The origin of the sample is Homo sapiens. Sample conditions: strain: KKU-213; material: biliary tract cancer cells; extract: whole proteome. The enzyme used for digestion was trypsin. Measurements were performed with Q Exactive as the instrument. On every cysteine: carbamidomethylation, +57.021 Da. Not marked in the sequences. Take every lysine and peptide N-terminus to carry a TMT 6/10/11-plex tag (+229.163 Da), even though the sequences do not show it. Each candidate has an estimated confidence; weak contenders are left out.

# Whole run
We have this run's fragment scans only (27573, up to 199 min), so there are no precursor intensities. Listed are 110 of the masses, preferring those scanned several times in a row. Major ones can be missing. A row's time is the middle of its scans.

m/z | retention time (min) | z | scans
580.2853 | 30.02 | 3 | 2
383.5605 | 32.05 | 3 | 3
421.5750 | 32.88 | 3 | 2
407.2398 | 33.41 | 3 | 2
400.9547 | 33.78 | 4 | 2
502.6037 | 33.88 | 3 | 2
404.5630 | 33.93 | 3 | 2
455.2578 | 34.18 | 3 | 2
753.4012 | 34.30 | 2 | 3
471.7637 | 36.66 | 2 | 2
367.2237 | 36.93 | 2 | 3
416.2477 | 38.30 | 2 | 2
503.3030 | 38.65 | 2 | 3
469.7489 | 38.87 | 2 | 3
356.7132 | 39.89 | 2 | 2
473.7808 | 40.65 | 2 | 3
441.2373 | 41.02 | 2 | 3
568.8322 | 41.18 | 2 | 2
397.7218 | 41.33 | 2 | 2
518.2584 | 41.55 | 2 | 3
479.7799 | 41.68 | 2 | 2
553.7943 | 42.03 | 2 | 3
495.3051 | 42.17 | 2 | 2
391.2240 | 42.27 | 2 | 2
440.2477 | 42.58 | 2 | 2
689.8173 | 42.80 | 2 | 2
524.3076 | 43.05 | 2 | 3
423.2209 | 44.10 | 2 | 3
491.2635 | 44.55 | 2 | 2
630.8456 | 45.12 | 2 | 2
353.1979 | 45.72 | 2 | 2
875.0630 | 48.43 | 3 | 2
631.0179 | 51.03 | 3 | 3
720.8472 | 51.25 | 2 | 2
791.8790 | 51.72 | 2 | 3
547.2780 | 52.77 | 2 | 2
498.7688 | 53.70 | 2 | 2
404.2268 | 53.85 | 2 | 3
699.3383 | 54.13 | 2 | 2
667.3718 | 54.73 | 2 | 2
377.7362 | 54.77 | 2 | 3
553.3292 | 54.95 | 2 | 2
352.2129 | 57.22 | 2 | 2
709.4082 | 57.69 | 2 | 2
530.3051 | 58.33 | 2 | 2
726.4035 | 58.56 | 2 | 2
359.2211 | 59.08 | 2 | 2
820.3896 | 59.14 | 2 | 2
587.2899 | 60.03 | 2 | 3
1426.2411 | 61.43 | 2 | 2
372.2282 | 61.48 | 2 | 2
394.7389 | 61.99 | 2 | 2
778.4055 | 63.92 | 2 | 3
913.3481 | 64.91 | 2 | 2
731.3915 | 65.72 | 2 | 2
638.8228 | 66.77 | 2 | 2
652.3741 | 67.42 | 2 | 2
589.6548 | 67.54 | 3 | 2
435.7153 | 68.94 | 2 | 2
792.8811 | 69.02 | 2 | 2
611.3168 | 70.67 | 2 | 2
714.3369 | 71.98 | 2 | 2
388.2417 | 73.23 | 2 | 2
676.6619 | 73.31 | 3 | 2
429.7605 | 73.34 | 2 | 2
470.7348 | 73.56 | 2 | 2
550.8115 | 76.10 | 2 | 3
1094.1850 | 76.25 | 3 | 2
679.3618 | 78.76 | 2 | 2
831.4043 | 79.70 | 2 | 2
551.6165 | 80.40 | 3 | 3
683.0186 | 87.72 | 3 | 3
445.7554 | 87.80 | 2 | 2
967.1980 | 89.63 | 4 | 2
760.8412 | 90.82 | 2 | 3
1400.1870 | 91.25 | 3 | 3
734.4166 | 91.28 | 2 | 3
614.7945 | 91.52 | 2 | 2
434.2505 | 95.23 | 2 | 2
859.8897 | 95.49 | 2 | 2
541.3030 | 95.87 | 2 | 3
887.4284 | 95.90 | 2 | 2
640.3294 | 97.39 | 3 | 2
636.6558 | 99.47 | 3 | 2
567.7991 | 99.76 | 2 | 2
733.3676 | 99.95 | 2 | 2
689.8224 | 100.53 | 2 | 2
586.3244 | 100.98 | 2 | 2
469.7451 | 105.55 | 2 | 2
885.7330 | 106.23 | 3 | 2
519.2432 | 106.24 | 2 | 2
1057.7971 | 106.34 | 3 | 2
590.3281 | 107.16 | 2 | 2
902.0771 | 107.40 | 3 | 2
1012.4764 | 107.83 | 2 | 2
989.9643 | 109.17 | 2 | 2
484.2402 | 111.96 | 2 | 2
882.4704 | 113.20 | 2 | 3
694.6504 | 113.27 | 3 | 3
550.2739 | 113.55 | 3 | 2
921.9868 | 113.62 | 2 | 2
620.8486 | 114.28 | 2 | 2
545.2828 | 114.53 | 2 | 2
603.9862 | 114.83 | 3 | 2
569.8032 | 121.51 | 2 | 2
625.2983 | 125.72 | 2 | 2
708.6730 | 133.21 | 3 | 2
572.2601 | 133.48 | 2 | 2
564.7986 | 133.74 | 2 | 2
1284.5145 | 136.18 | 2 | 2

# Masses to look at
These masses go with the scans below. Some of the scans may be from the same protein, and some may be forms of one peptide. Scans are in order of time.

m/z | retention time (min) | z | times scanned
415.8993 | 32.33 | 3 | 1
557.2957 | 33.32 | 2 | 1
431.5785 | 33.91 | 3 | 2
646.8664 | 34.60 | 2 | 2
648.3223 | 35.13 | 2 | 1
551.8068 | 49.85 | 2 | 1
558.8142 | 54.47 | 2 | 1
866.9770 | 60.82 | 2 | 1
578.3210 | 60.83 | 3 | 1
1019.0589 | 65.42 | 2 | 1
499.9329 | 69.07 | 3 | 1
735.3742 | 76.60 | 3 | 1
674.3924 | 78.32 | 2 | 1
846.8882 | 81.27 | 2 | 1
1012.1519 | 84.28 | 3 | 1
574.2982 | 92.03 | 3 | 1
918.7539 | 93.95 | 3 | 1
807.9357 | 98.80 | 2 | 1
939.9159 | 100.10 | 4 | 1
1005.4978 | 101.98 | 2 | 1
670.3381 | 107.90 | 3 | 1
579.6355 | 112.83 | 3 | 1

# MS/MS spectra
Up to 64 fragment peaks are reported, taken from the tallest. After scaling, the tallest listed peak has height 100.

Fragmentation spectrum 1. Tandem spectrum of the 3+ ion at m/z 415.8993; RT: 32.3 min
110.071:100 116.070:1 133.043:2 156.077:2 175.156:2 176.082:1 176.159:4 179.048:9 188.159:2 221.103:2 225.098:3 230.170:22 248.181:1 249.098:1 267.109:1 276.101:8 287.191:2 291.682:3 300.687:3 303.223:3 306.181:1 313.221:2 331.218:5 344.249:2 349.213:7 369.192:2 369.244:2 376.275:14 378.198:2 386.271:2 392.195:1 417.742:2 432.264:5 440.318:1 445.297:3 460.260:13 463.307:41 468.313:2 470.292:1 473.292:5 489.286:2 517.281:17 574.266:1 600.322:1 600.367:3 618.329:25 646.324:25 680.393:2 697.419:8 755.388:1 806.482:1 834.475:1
Assignment: TEGEHSK, 99%
From: TIP41-like protein (TIPRL, O75663)
Identified fragments:
y1	376.275
y2	463.307
y3	600.367
y3^2	300.687
b1	331.218
b2	460.260
b3	517.281
b4	646.324
b5^2	392.195
y2-H2O	445.297
y3-H2O^2	291.682
a1	303.223
a2	432.264
a3	489.286
a4	618.329
int(HS)	225.098
int(EH-H2O)	249.098
int(EH)	267.109
Imm-H	110.071
intact tag	230.170

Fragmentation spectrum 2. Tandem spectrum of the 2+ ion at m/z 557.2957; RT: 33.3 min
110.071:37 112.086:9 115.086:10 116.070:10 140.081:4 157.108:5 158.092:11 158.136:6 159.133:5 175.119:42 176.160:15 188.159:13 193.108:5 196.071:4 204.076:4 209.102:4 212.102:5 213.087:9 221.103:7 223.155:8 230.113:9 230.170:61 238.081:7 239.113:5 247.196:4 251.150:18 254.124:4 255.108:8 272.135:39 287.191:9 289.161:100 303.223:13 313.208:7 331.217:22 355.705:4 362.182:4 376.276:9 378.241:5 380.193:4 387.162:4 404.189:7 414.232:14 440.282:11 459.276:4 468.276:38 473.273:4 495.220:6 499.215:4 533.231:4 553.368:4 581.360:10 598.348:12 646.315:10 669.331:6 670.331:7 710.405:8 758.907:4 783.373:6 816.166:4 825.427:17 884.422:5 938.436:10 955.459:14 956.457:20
Assignment: THLEN(deam)NR, 99%
From: 26S proteasome non-ATPase regulatory subunit 2 (PSMD2, Q13200)
Identified fragments:
y1	175.119
y2	289.161
y3	404.189
y4	533.231
y5	646.315
y6	783.373
b1	331.217
b2	468.276
b3	581.360
b4	710.405
b4^2	355.705
b5	825.427
y1-H2O	157.108
y1-NH3	158.092
y2-NH3	272.135
y3-NH3	387.162
a1	303.223
a2	440.282
a3	553.368
int(HL-CO)	223.155
int(HL)	251.150
int(HLE-H2O)	362.182
int(HLE)	380.193
int(HLEN(deam))	495.220
Imm-H	110.071
Imm-R-NH3	112.086
intact tag	230.170

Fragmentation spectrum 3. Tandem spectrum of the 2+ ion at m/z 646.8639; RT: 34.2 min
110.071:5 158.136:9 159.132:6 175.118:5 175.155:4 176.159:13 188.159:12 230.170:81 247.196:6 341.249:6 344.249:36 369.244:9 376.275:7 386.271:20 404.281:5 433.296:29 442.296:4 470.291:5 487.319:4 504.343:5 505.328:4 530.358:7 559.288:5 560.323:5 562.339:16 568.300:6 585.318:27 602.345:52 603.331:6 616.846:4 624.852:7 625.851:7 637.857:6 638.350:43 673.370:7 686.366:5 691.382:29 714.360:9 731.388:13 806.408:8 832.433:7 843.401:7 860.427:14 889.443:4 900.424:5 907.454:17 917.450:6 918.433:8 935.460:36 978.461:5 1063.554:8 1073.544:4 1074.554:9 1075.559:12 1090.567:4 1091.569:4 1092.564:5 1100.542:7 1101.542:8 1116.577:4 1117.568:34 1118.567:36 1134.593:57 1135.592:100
Assignment: RTDEEGK, 99%
From: Heterogeneous nuclear ribonucleoprotein U-like protein 1 (HNRNPUL1, Q9BUJ2)
Identified fragments:
y1	376.275
y2	433.296
y3	562.339
y4	691.382
y5	806.408
y6	907.454
b1	386.271
b2	487.319
b3	602.345
b4	731.388
b5	860.427
b6	917.450
y4-H2O	673.370
y6-H2O	889.443
b2-NH3	470.291
b3-NH3	585.318
b4-NH3	714.360
b5-NH3	843.401
b6-NH3	900.424
a5	832.433
precursor-H2O^2	637.857
precursor-NH3^2	638.350
intact tag	230.170

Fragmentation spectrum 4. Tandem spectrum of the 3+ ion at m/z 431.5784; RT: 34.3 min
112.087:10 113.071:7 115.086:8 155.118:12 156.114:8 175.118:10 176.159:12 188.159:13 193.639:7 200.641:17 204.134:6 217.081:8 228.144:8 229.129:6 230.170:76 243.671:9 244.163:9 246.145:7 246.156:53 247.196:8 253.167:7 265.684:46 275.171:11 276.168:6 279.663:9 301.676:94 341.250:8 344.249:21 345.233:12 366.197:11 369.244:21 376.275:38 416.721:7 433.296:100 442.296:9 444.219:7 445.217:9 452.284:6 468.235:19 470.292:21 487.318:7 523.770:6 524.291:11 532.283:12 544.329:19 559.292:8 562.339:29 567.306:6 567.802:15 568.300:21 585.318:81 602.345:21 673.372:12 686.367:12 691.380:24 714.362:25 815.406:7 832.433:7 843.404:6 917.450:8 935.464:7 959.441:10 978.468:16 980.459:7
The same neutral mass as scan 3, in a different charge state and at about the same time. The peaks in common include that scan's b2, b3, b6, y1, y2, y3 and y4.
Assignment: RTDEEGK, 99%
From: Heterogeneous nuclear ribonucleoprotein U-like protein 1 (HNRNPUL1, Q9BUJ2)
Identified fragments:
y1	376.275
y2	433.296
y3	562.339
y4	691.380
b1^2	193.639
b2	487.318
b2^2	244.163
b3	602.345
b3^2	301.676
b4^2	366.197
b6	917.450
y3-H2O	544.329
y4-H2O	673.372
b2-NH3	470.292
b3-NH3	585.318
b4-NH3	714.362
b5-NH3	843.404
int(TD)	217.081
Imm-R-NH3	112.087
intact tag	230.170

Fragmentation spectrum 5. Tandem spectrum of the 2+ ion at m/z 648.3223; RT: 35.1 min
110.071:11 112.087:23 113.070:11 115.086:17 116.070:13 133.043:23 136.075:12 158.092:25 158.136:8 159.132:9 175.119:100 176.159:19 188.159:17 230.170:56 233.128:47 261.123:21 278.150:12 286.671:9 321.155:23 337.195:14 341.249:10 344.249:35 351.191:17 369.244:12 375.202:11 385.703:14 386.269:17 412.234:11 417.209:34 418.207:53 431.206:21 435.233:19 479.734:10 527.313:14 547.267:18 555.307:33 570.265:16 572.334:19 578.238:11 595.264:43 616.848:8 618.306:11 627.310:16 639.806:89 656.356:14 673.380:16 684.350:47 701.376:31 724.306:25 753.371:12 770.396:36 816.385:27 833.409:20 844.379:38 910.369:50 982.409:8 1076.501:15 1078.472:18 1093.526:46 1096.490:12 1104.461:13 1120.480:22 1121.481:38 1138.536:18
Assignment: RGEECPYR, 99%
From: Pre-mRNA-splicing factor RBM22 (RBM22, Q9NW64)
Identified fragments:
y1	175.119
y3	435.233
y4	595.264
y5	724.306
y7	910.369
b1	386.269
b3	572.334
b4	701.376
b4^2	351.191
b5^2	431.206
b6^2	479.734
y1-NH3	158.092
y2-NH3	321.155
y3-NH3	418.207
y4-NH3	578.238
b3-NH3	555.307
b4-NH3	684.350
b5-NH3	844.379
a4	673.380
precursor-NH3^2	639.806
int(PY-CO)	233.128
int(PY)	261.123
Imm-R-NH3	112.087
Imm-C(cam)	133.043
Imm-Y	136.075
intact tag	230.170

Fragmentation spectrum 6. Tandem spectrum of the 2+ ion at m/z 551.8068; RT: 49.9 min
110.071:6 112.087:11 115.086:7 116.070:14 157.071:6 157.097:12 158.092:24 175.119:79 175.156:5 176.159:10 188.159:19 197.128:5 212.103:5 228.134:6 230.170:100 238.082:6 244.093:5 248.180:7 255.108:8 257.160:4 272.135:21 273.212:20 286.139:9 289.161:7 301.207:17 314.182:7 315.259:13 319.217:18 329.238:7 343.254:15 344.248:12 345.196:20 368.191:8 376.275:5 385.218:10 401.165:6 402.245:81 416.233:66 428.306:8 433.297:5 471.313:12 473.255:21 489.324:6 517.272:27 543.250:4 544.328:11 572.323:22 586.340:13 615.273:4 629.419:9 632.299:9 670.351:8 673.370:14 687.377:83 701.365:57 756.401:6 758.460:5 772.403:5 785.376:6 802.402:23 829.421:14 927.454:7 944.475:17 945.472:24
Assignment: AN(deam)GVEINR, 99%
From: Pre-mRNA-processing factor 6 (PRPF6, O94906)
Identified fragments:
y1	175.119
y2	289.161
y3	402.245
y6	687.377
y7	802.402
b1	301.207
b2	416.233
b3	473.255
b4	572.323
b5	701.365
y1-NH3	158.092
y2-NH3	272.135
y3-NH3	385.218
y6-NH3	670.351
y7-NH3	785.376
a1	273.212
a4	544.328
a5	673.370
int(GV)	157.097
int(IN)	228.134
int(GVE)	286.139
int(N(deam)GVE)	401.165
Imm-R-NH3	112.087
intact tag	230.170

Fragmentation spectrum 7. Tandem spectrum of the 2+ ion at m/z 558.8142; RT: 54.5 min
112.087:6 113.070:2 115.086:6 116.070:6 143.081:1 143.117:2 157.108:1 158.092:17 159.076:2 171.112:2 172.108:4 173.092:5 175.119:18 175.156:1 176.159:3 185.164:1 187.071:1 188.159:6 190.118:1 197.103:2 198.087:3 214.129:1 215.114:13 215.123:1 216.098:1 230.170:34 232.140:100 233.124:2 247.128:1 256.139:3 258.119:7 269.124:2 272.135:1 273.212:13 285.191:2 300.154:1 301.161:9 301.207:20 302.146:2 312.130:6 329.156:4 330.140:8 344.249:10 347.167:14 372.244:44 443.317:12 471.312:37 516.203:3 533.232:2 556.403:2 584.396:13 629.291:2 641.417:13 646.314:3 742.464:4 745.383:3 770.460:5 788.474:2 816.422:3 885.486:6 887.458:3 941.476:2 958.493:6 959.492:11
Assignment: AAVLGEN(deam)GR, 99%
From: RNA-binding protein Raly (RALY, Q9UKM9)
Identified fragments:
y1	175.119
y2	232.140
y3	347.167
y5	533.232
y6	646.314
y7	745.383
y8	816.422
b1	301.207
b2	372.244
b3	471.312
b4	584.396
b5	641.417
b6	770.460
b7	885.486
y1-H2O	157.108
y1-NH3	158.092
y2-H2O	214.129
y2-NH3	215.114
y3-H2O	329.156
y3-NH3	330.140
y5-NH3	516.203
y6-NH3	629.291
a1	273.212
a2	344.249
a3	443.317
a4	556.403
a6	742.464
int(AV-CO)	143.117
int(GE-CO)	159.076
int(AV)	171.112
int(GE)	187.071
int(LGE)	300.154
Imm-R-NH3	112.087
intact tag	230.170

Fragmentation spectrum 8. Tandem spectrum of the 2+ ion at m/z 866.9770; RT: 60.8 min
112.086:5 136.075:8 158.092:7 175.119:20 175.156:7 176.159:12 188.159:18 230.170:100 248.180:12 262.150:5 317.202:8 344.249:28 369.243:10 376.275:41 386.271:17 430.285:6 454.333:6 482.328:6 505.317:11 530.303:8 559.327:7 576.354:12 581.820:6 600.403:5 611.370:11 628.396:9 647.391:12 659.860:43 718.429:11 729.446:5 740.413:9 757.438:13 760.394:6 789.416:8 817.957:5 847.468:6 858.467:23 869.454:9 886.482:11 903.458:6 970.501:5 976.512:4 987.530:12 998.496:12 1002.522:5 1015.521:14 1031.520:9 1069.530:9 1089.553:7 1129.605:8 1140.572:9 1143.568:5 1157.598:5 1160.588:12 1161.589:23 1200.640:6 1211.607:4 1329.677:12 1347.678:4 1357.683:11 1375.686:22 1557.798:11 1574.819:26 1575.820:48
Assignment: RLEEEEAAAEK, 99%
From: 28S rRNA (uridine-N(3))-methyltransferase (SPOUT1, Q5T280)
Identified fragments:
y1	376.275
y2	505.317
y3	576.354
y4	647.391
y5	718.429
y6	847.468
y7	976.512
y10	1347.678
b1	386.271
b3	628.396
b4	757.438
b5	886.482
b6	1015.521
b8	1157.598
b10	1357.683
y3-NH3	559.327
y10-H2O	1329.677
b2-NH3	482.328
b3-NH3	611.370
b4-NH3	740.413
b5-NH3	869.454
b6-NH3	998.496
b7-NH3	1069.530
b8-NH3	1140.572
b9-NH3	1211.607
a3	600.403
a4	729.446
a6	987.530
a8	1129.605
precursor-NH3^2	858.467
Imm-R-NH3	112.086
intact tag	230.170

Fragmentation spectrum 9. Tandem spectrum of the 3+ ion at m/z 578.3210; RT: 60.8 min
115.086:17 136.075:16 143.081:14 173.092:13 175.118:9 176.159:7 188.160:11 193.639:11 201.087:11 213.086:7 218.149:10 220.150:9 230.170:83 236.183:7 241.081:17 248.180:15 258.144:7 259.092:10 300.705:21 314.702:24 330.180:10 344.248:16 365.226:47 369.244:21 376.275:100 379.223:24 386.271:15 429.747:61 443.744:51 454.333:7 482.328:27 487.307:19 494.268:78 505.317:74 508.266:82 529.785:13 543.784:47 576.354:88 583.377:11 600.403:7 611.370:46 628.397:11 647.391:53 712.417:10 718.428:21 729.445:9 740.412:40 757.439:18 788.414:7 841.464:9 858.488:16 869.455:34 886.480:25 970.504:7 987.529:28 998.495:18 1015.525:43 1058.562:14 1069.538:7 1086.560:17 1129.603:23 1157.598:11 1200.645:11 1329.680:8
The same neutral mass as scan 8, at another charge and at about the same time. The peaks in common include that scan's b5, b6, b8, y1, y2, y3, y4 and y5.
Assignment: RLEEEEAAAEK, 99%
From: 28S rRNA (uridine-N(3))-methyltransferase (SPOUT1, Q5T280)
Identified fragments:
y1	376.275
y2	505.317
y3	576.354
y4	647.391
y5	718.428
b1	386.271
b1^2	193.639
b3	628.397
b3^2	314.702
b4	757.439
b4^2	379.223
b5	886.480
b5^2	443.744
b6	1015.525
b6^2	508.266
b7	1086.560
b7^2	543.784
b8	1157.598
y2-H2O	487.307
y10-H2O	1329.680
b2-NH3	482.328
b3-NH3	611.370
b4-NH3	740.412
b5-NH3	869.455
b6-NH3	998.495
b7-NH3	1069.538
a3	600.403
a4	729.445
a5	858.488
a6	987.529
a7	1058.562
a8	1129.603
int(AA-CO)	115.086
int(AA)	143.081
int(EA-CO)	173.092
int(EA)	201.087
int(EE-H2O)	241.081
int(EE)	259.092
intact tag	230.170

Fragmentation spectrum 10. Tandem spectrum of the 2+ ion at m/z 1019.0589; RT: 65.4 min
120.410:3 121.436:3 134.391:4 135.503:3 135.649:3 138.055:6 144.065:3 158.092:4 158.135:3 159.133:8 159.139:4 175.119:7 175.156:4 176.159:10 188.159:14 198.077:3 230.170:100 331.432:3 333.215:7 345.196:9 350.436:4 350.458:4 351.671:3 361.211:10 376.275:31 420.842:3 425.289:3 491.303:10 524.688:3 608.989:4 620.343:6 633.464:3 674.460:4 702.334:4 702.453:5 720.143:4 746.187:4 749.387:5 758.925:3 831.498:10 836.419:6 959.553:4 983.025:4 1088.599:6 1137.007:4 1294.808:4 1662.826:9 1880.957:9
Assignment: DKEQELSEEDK, 90%
From: 26S proteasome non-ATPase regulatory subunit 2 (PSMD2, Q13200)
Identified fragments:
y1	376.275
y2	491.303
y3	620.343
y4	749.387
y5	836.419
b1	345.196
b2	702.453
b3	831.498
b4	959.553
b5	1088.599
a2	674.460
intact tag	230.170

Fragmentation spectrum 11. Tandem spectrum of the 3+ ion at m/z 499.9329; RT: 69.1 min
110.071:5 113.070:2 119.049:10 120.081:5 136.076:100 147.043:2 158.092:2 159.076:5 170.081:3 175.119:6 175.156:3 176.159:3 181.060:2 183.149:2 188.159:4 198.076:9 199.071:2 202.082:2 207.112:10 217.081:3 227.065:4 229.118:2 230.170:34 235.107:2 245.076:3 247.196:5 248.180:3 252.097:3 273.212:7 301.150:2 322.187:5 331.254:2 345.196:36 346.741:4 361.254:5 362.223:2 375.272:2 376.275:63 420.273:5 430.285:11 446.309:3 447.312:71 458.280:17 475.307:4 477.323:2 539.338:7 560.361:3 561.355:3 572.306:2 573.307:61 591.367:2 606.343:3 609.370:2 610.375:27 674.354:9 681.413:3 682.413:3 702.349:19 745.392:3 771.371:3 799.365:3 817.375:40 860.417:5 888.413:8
Assignment: DIDEN(deam)AYAK, 99%
From: 26S proteasome non-ATPase regulatory subunit 2 (PSMD2, Q13200)
Identified fragments:
y1	376.275
y2	447.312
y3	610.375
y4	681.413
b1	345.196
b2	458.280
b3	573.307
b4	702.349
b5	817.375
b6	888.413
b5-H2O	799.365
a2	430.285
a4	674.354
a6	860.417
int(AY-CO)	207.112
int(DE-CO)	217.081
int(DE-H2O)	227.065
int(ID)	229.118
int(AY)	235.107
int(DE)	245.076
Imm-Y	136.076
intact tag	230.170

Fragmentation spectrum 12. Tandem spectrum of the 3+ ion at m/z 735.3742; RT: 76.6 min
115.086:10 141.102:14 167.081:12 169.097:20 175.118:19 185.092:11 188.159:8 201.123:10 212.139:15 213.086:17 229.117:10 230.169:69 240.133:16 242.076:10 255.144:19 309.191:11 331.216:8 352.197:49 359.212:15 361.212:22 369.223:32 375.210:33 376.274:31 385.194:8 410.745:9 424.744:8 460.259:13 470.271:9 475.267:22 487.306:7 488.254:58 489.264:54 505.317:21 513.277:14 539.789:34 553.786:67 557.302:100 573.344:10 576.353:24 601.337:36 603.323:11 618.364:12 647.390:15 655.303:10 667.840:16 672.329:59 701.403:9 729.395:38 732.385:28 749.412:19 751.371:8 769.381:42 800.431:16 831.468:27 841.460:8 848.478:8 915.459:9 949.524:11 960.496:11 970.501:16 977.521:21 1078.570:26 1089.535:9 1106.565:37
Assignment: RSFEVEEVETPN(deam)STPPR, 99%
From: Septin-9 (SEPTIN9, Q9UHD8)
Identified fragments:
y1	175.118
y3	369.223
y4	470.271
y5	557.302
y6	672.329
y7	769.381
y7^2	385.194
b4	749.412
b4^2	375.210
b5	848.478
b5^2	424.744
b6	977.521
b6^2	489.264
b7	1106.565
b7^2	553.786
b8^2	603.323
b9^2	667.840
y2-NH3	255.144
y3-NH3	352.197
y6-NH3	655.303
y7-H2O	751.371
b4-NH3	732.385
b6-NH3	960.496
b7-NH3	1089.535
a6	949.524
a7	1078.570
int(PN(deam)-CO)	185.092
int(EV-CO)	201.123
int(PN(deam))	213.086
int(EV)	229.117
intact tag	230.169

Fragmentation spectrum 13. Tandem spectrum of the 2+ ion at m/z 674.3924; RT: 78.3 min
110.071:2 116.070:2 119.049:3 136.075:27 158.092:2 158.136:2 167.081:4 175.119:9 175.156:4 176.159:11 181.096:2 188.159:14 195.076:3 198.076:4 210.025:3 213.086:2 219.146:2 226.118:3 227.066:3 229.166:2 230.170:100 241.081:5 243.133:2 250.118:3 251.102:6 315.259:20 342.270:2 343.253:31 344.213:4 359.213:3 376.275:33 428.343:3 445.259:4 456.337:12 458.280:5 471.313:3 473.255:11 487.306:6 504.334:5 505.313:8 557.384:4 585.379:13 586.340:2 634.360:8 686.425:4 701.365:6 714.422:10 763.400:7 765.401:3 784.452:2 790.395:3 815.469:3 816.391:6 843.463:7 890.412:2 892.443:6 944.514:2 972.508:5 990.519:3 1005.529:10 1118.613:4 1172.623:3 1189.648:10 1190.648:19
Assignment: LLEEEEK, 85%
Identified fragments:
y1	376.275
y2	505.313
y3	634.360
y4	763.400
y5	892.443
y6	1005.529
b1	343.253
b2	456.337
b3	585.379
b4	714.422
b5	843.463
b6	972.508
y2-H2O	487.306
a1	315.259
a2	428.343
a3	557.384
a4	686.425
a5	815.469
a6	944.514
intact tag	230.170

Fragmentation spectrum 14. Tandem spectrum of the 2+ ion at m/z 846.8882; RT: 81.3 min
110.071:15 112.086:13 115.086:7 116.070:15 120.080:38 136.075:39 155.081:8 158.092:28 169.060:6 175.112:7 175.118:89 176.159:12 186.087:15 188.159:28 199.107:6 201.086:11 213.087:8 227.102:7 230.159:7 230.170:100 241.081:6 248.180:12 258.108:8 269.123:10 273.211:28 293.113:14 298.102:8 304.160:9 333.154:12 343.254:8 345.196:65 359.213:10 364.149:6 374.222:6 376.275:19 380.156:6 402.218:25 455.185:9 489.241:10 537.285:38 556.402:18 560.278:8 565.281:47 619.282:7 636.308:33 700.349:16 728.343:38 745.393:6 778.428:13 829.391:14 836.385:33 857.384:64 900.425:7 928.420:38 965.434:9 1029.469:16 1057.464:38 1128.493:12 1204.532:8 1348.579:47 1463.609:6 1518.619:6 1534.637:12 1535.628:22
Assignment: DGYYEAEFGQER, 99%
From: Proto-oncogene c-Rel (REL, Q04864)
Identified fragments:
y1	175.118
y2	304.160
y4	489.241
y5	636.308
y7	836.385
y8	965.434
y9	1128.493
y11	1348.579
b1	345.196
b2	402.218
b3	565.281
b4	728.343
b5	857.384
b6	928.420
b7	1057.464
b8	1204.532
y1-NH3	158.092
y5-NH3	619.282
a2	374.222
a3	537.285
a4	700.349
a5	829.391
a6	900.425
a7	1029.469
int(GQ)	186.087
int(EA)	201.086
int(QE)	258.108
int(YE)	293.113
int(FGQ)	333.154
int(YEA)	364.149
Imm-R-NH3	112.086
Imm-F	120.080
Imm-Y	136.075
intact tag	230.170

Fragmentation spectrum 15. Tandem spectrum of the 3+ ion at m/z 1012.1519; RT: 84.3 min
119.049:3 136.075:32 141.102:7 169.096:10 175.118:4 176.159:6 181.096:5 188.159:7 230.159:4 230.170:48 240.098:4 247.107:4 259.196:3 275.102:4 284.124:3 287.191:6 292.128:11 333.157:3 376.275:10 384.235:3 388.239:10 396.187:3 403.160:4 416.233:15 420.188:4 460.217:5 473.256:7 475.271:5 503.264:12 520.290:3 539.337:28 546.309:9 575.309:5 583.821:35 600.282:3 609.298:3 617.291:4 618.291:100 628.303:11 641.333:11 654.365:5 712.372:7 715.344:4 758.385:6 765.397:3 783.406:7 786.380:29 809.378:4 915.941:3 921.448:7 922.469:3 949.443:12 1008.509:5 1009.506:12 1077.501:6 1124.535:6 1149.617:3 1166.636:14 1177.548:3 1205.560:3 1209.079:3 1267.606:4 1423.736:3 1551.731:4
Assignment: GESDPAYQQYQDAAN(deam)NLREDYK, 99%
From: Protein disulfide-isomerase A4 (PDIA4, P13667)
Identified fragments:
y1	376.275
y2	539.337
y3	654.365
y4	783.406
y7	1166.636
y7^2	583.821
y8^2	641.333
y10	1423.736
y10^2	712.372
y18^2	1209.079
b1	287.191
b2	416.233
b3	503.264
b4	618.291
b5	715.344
b6	786.380
b7	949.443
b8	1077.501
b9	1205.560
y4-H2O	765.397
y7-NH3	1149.617
y7-NH3^2	575.309
b4-H2O	600.282
a1	259.196
a2	388.239
a3	475.271
a6	758.385
a7	921.448
int(PA-CO)	141.102
int(PA)	169.096
int(DPA)	284.124
int(YQ)	292.128
int(NLR)	384.235
int(YQQ)	420.188
int(PAYQ)	460.217
Imm-Y	136.075
intact tag	230.170

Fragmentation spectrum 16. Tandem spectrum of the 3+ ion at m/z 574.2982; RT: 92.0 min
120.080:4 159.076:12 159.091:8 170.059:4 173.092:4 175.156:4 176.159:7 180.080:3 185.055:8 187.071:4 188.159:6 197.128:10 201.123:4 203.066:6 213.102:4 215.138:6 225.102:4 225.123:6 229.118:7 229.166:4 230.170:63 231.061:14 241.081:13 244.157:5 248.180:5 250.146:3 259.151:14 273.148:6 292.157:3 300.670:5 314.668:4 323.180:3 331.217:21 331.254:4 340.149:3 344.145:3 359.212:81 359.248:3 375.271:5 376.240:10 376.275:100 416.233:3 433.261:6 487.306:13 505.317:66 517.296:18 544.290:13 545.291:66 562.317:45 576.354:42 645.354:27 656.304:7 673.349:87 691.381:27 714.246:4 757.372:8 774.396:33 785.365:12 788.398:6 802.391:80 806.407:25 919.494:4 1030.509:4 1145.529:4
Assignment: EWQELDDAEK, 99%
From: 26S proteasome non-ATPase regulatory subunit 2 (PSMD2, Q13200)
Identified fragments:
y1	376.275
y2	505.317
y3	576.354
y4	691.381
y5	806.407
y6	919.494
b1	359.212
b2	545.291
b3	673.349
b4	802.391
b6	1030.509
b7	1145.529
y1-NH3	359.248
y2-H2O	487.306
y2-H2O^2	244.157
y5-H2O	788.398
b4-NH3	785.365
a1	331.217
a2	517.296
a3	645.354
a4	774.396
int(DA-CO)	159.076
int(DA)	187.071
int(LD-CO)	201.123
int(DD-CO)	203.066
int(LD)	229.118
int(DD)	231.061
int(LDD)	344.145
Imm-W	159.091
intact tag	230.170

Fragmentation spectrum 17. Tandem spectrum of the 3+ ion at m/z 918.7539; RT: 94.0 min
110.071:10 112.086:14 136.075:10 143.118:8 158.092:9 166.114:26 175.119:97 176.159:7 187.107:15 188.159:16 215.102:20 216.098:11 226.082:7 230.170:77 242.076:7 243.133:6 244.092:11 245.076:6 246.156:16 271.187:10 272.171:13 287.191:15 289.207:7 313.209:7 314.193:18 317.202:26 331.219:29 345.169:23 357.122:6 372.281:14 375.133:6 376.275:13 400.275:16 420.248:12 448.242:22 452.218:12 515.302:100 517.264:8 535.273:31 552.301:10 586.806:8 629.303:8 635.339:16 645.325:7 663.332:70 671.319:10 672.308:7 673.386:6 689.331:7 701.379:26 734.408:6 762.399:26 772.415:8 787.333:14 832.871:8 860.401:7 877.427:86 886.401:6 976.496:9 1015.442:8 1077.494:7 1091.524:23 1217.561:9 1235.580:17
Assignment: SMSQVDVDSGIENMEVDENDRR, 99%
From: Ubiquitin conjugation factor E4 B (UBE4B, O95155)
Identified fragments:
y1	175.119
y2	331.219
y2^2	166.114
y5	689.331
y5^2	345.169
y7^2	452.218
b1	317.202
b2	448.242
b3	535.273
b4	663.332
b5	762.399
b6	877.427
b7	976.496
b8	1091.524
b10	1235.580
y1-NH3	158.092
y2-H2O	313.209
y2-NH3	314.193
y5-H2O	671.319
y5-NH3	672.308
y6-NH3	787.333
y7-NH3	886.401
y8-NH3	1015.442
b3-H2O	517.264
b4-H2O	645.325
b6-NH3	860.401
b10-H2O	1217.561
a1	289.207
a2	420.248
a4	635.339
a5	734.408
int(VD-CO)	187.107
int(VD)	215.102
int(SQ)	216.098
int(EN-H2O)	226.082
int(IE)	243.133
int(EN)	244.092
int(DE)	245.076
int(ENM-H2O)	357.122
int(ENM)	375.133
Imm-R-NH3	112.086
intact tag	230.170

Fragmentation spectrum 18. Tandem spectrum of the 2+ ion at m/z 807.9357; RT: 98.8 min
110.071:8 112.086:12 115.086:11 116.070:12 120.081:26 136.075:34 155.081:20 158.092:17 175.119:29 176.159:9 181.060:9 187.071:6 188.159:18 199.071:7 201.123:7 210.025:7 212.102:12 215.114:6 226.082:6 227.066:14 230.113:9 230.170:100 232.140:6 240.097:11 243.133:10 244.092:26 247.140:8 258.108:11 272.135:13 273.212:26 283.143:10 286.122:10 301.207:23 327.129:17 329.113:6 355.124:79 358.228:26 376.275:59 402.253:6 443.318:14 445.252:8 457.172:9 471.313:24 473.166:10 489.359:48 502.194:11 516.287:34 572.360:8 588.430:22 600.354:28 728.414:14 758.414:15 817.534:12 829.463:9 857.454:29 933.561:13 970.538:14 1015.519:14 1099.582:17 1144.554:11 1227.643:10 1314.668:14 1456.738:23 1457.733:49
Assignment: AGLEQELEAGVGGR, 99%
From: Protein arginine N-methyltransferase 6 (PRMT6, Q96LA8)
Identified fragments:
y1	175.119
y2	232.140
y5	445.252
y6	516.287
y8	758.414
y10	1015.519
y11	1144.554
y13	1314.668
b1	301.207
b2	358.228
b3	471.313
b4	600.354
b5	728.414
b6	857.454
b7	970.538
b8	1099.582
b10	1227.643
y1-NH3	158.092
y2-NH3	215.114
y3-NH3	272.135
a1	273.212
a3	443.318
a4	572.360
a6	829.463
int(EAG-H2O)	240.097
int(EAG)	258.108
Imm-R-NH3	112.086
intact tag	230.170

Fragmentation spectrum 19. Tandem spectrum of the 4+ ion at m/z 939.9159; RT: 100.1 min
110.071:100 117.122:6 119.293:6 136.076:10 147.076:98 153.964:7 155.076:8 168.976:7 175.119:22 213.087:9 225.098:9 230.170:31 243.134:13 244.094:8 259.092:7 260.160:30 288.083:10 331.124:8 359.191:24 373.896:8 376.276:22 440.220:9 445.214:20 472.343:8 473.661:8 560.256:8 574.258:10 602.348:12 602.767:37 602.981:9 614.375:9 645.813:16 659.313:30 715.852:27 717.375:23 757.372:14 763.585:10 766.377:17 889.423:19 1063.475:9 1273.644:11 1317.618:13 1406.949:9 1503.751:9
Assignment: TRDDGDEEGLLTHSEEELEHSQDTDADDGALQ, 90%
From: RNA-binding protein Raly (RALY, Q9UKM9)
Identified fragments:
y1	147.076
y2	260.160
b3	602.348
b4	717.375
b4^2	359.191
b6	889.423
b6^2	445.214
b8^2	574.258
b9^2	602.767
b10	1317.618
b10^2	659.313
b11^2	715.852
b12^2	766.377
y2-NH3	243.134
b5-NH3	757.372
b17-NH3^2	1063.475
int(HS)	225.098
int(QD)	244.094
int(EE)	259.092
int(DDG)	288.083
int(SQD)	331.124
Imm-H	110.071
intact tag	230.170

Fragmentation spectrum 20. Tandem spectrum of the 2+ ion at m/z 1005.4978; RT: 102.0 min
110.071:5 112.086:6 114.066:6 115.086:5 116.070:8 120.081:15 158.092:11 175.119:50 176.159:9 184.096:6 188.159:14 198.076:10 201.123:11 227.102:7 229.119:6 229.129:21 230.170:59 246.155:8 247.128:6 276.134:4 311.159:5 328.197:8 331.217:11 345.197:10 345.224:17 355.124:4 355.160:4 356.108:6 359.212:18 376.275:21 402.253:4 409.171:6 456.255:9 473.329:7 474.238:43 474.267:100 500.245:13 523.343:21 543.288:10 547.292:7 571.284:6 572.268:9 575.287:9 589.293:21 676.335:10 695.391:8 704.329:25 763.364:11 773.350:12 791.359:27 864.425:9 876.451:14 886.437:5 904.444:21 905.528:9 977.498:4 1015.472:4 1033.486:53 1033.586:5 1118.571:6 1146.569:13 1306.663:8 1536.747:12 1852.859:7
Assignment: EDTESLEIFQN(deam)EVAR, 99%
From: Endoplasmic reticulum resident protein 44 (ERP44, Q9BS26)
Identified fragments:
y1	175.119
y2	246.155
y3	345.224
y4	474.267
y5	589.293
y7	864.425
y8	977.498
y11	1306.663
b1	359.212
b2	474.238
b3	575.287
b4	704.329
b5	791.359
b6	904.444
b7	1033.486
b8	1146.569
y1-NH3	158.092
y2-NH3	229.129
y3-NH3	328.197
y4-H2O	456.255
y5-H2O	571.284
y5-NH3	572.268
b5-H2O	773.350
b6-H2O	886.437
b7-H2O	1015.472
a1	331.217
a3	547.292
a4	676.335
a5	763.364
a6	876.451
a8	1118.571
int(SL)	201.123
int(EV)	229.119
int(FQ)	276.134
Imm-R-NH3	112.086
Imm-F	120.081
intact tag	230.170

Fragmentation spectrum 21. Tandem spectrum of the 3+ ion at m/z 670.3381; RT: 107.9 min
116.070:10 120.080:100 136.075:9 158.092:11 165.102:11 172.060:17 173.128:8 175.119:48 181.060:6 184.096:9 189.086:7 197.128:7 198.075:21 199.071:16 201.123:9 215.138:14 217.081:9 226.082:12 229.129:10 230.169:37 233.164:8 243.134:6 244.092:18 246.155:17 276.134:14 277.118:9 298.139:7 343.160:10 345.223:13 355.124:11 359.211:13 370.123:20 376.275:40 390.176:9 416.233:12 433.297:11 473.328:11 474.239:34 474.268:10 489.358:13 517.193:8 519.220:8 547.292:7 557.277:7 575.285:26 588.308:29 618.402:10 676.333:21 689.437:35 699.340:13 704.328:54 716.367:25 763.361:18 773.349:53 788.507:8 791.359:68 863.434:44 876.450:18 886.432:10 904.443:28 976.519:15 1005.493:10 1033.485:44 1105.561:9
Relative to scan 20, the neutral mass is about 0.99 Da lighter. Shared peaks include that scan's b4, b5, b6, b7, y1, y2, y3 and y4. Shifted by that mass: scan 20's y5 to 588.308, y7 to 863.434, y8 to 976.519.
Assignment: EDTESLEIFQNEVAR, 99%
From: Endoplasmic reticulum resident protein 44 (ERP44, Q9BS26)
Identified fragments:
y1	175.119
y2	246.155
y3	345.223
y4	474.268
y5	588.308
y6	716.367
y7	863.434
y8	976.519
y9	1105.561
b1	359.211
b2	474.239
b3	575.285
b4	704.328
b5	791.359
b6	904.443
b7	1033.485
y1-NH3	158.092
y2-NH3	229.129
y6-NH3	699.340
b3-H2O	557.277
b5-H2O	773.349
b6-H2O	886.432
a3	547.292
a4	676.333
a5	763.361
a6	876.450
a7	1005.493
int(SL-CO)	173.128
int(DT-CO)	189.086
int(DT-H2O)	199.071
int(SL)	201.123
int(LE-CO)	215.138
int(DT)	217.081
int(NE-H2O)	226.082
int(LE)	243.134
int(NE)	244.092
int(FQ)	276.134
int(NEV)	343.160
int(FQN)	390.176
int(FQNE)	519.220
Imm-F	120.080
intact tag	230.169

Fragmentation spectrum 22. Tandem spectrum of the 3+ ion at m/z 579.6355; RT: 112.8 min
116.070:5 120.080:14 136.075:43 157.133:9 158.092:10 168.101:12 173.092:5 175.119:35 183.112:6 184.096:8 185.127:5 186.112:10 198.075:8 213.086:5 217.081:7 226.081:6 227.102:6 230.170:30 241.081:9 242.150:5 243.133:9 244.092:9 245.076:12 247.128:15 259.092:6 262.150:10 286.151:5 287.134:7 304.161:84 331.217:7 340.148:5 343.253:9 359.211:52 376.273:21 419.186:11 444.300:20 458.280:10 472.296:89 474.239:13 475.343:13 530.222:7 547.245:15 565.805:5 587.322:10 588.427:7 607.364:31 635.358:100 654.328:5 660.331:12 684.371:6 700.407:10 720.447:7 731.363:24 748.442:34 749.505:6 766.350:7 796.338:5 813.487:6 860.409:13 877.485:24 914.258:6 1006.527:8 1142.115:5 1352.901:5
Assignment: ELYLEEALQN(deam)ER, 99%
From: Ethylmalonyl-CoA decarboxylase (ECHDC1, Q9NTX5)
Identified fragments:
y1	175.119
y2	304.161
y3	419.186
y4	547.245
y5	660.331
y6	731.363
y7	860.409
b1	359.211
b2	472.296
b3	635.358
b4	748.442
b5	877.485
b6	1006.527
y1-NH3	158.092
y2-H2O	286.151
y2-NH3	287.134
y4-NH3	530.222
a1	331.217
a2	444.300
a3	607.364
a4	720.447
int(AL-CO)	157.133
int(AL)	185.127
int(N(deam)E-CO)	217.081
int(EE-H2O)	241.081
int(LQ)	242.150
int(LE)	243.133
int(QN(deam))	244.092
int(N(deam)E)	245.076
int(EE)	259.092
Imm-Y	136.075
intact tag	230.170

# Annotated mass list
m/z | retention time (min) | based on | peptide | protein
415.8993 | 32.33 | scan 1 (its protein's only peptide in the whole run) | TEGEHSK | TIPRL (rests on one peptide)
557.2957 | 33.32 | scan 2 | THLEN(deam)NR | PSMD2
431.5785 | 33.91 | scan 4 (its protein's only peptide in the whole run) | RTDEEGK | HNRNPUL1 (rests on one peptide)
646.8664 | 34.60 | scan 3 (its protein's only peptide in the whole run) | RTDEEGK | HNRNPUL1 (rests on one peptide)
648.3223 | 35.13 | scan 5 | RGEECPYR | RBM22
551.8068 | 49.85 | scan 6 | AN(deam)GVEINR | PRPF6
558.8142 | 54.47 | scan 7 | AAVLGEN(deam)GR | RALY
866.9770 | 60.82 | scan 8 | RLEEEEAAAEK | SPOUT1
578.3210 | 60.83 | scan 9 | RLEEEEAAAEK | SPOUT1
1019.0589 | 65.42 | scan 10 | DKEQELSEEDK | PSMD2
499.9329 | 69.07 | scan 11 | DIDEN(deam)AYAK | PSMD2
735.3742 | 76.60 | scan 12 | RSFEVEEVETPN(deam)STPPR | SEPTIN9
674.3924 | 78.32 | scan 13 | LLEEEEK | -
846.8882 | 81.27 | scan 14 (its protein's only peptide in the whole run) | DGYYEAEFGQER | REL (rests on one peptide)
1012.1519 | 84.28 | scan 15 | GESDPAYQQYQDAAN(deam)NLREDYK | PDIA4
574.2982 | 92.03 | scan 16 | EWQELDDAEK | PSMD2
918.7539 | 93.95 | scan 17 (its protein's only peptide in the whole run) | SMSQVDVDSGIENMEVDENDRR | UBE4B (rests on one peptide)
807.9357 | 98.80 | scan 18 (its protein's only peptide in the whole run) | AGLEQELEAGVGGR | PRMT6 (rests on one peptide)
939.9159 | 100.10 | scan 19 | TRDDGDEEGLLTHSEEELEHSQDTDADDGALQ | RALY
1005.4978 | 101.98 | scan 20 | EDTESLEIFQN(deam)EVAR | ERP44
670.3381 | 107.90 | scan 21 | EDTESLEIFQNEVAR | ERP44
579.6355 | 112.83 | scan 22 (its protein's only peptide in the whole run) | ELYLEEALQN(deam)ER | ECHDC1 (rests on one peptide)

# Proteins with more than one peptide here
- Scans 2, 10, 11 and 16: 4 peptides of 26S proteasome non-ATPase regulatory subunit 2 (PSMD2, Q13200). These scans cover residues 40-50, 169-178, 220-228 and 351-357 of its 908 residues.
- Scans 7 and 19: 2 peptides of RNA-binding protein Raly (RALY, Q9UKM9). These scans cover residues 70-78 and 275-306 of its 306 residues.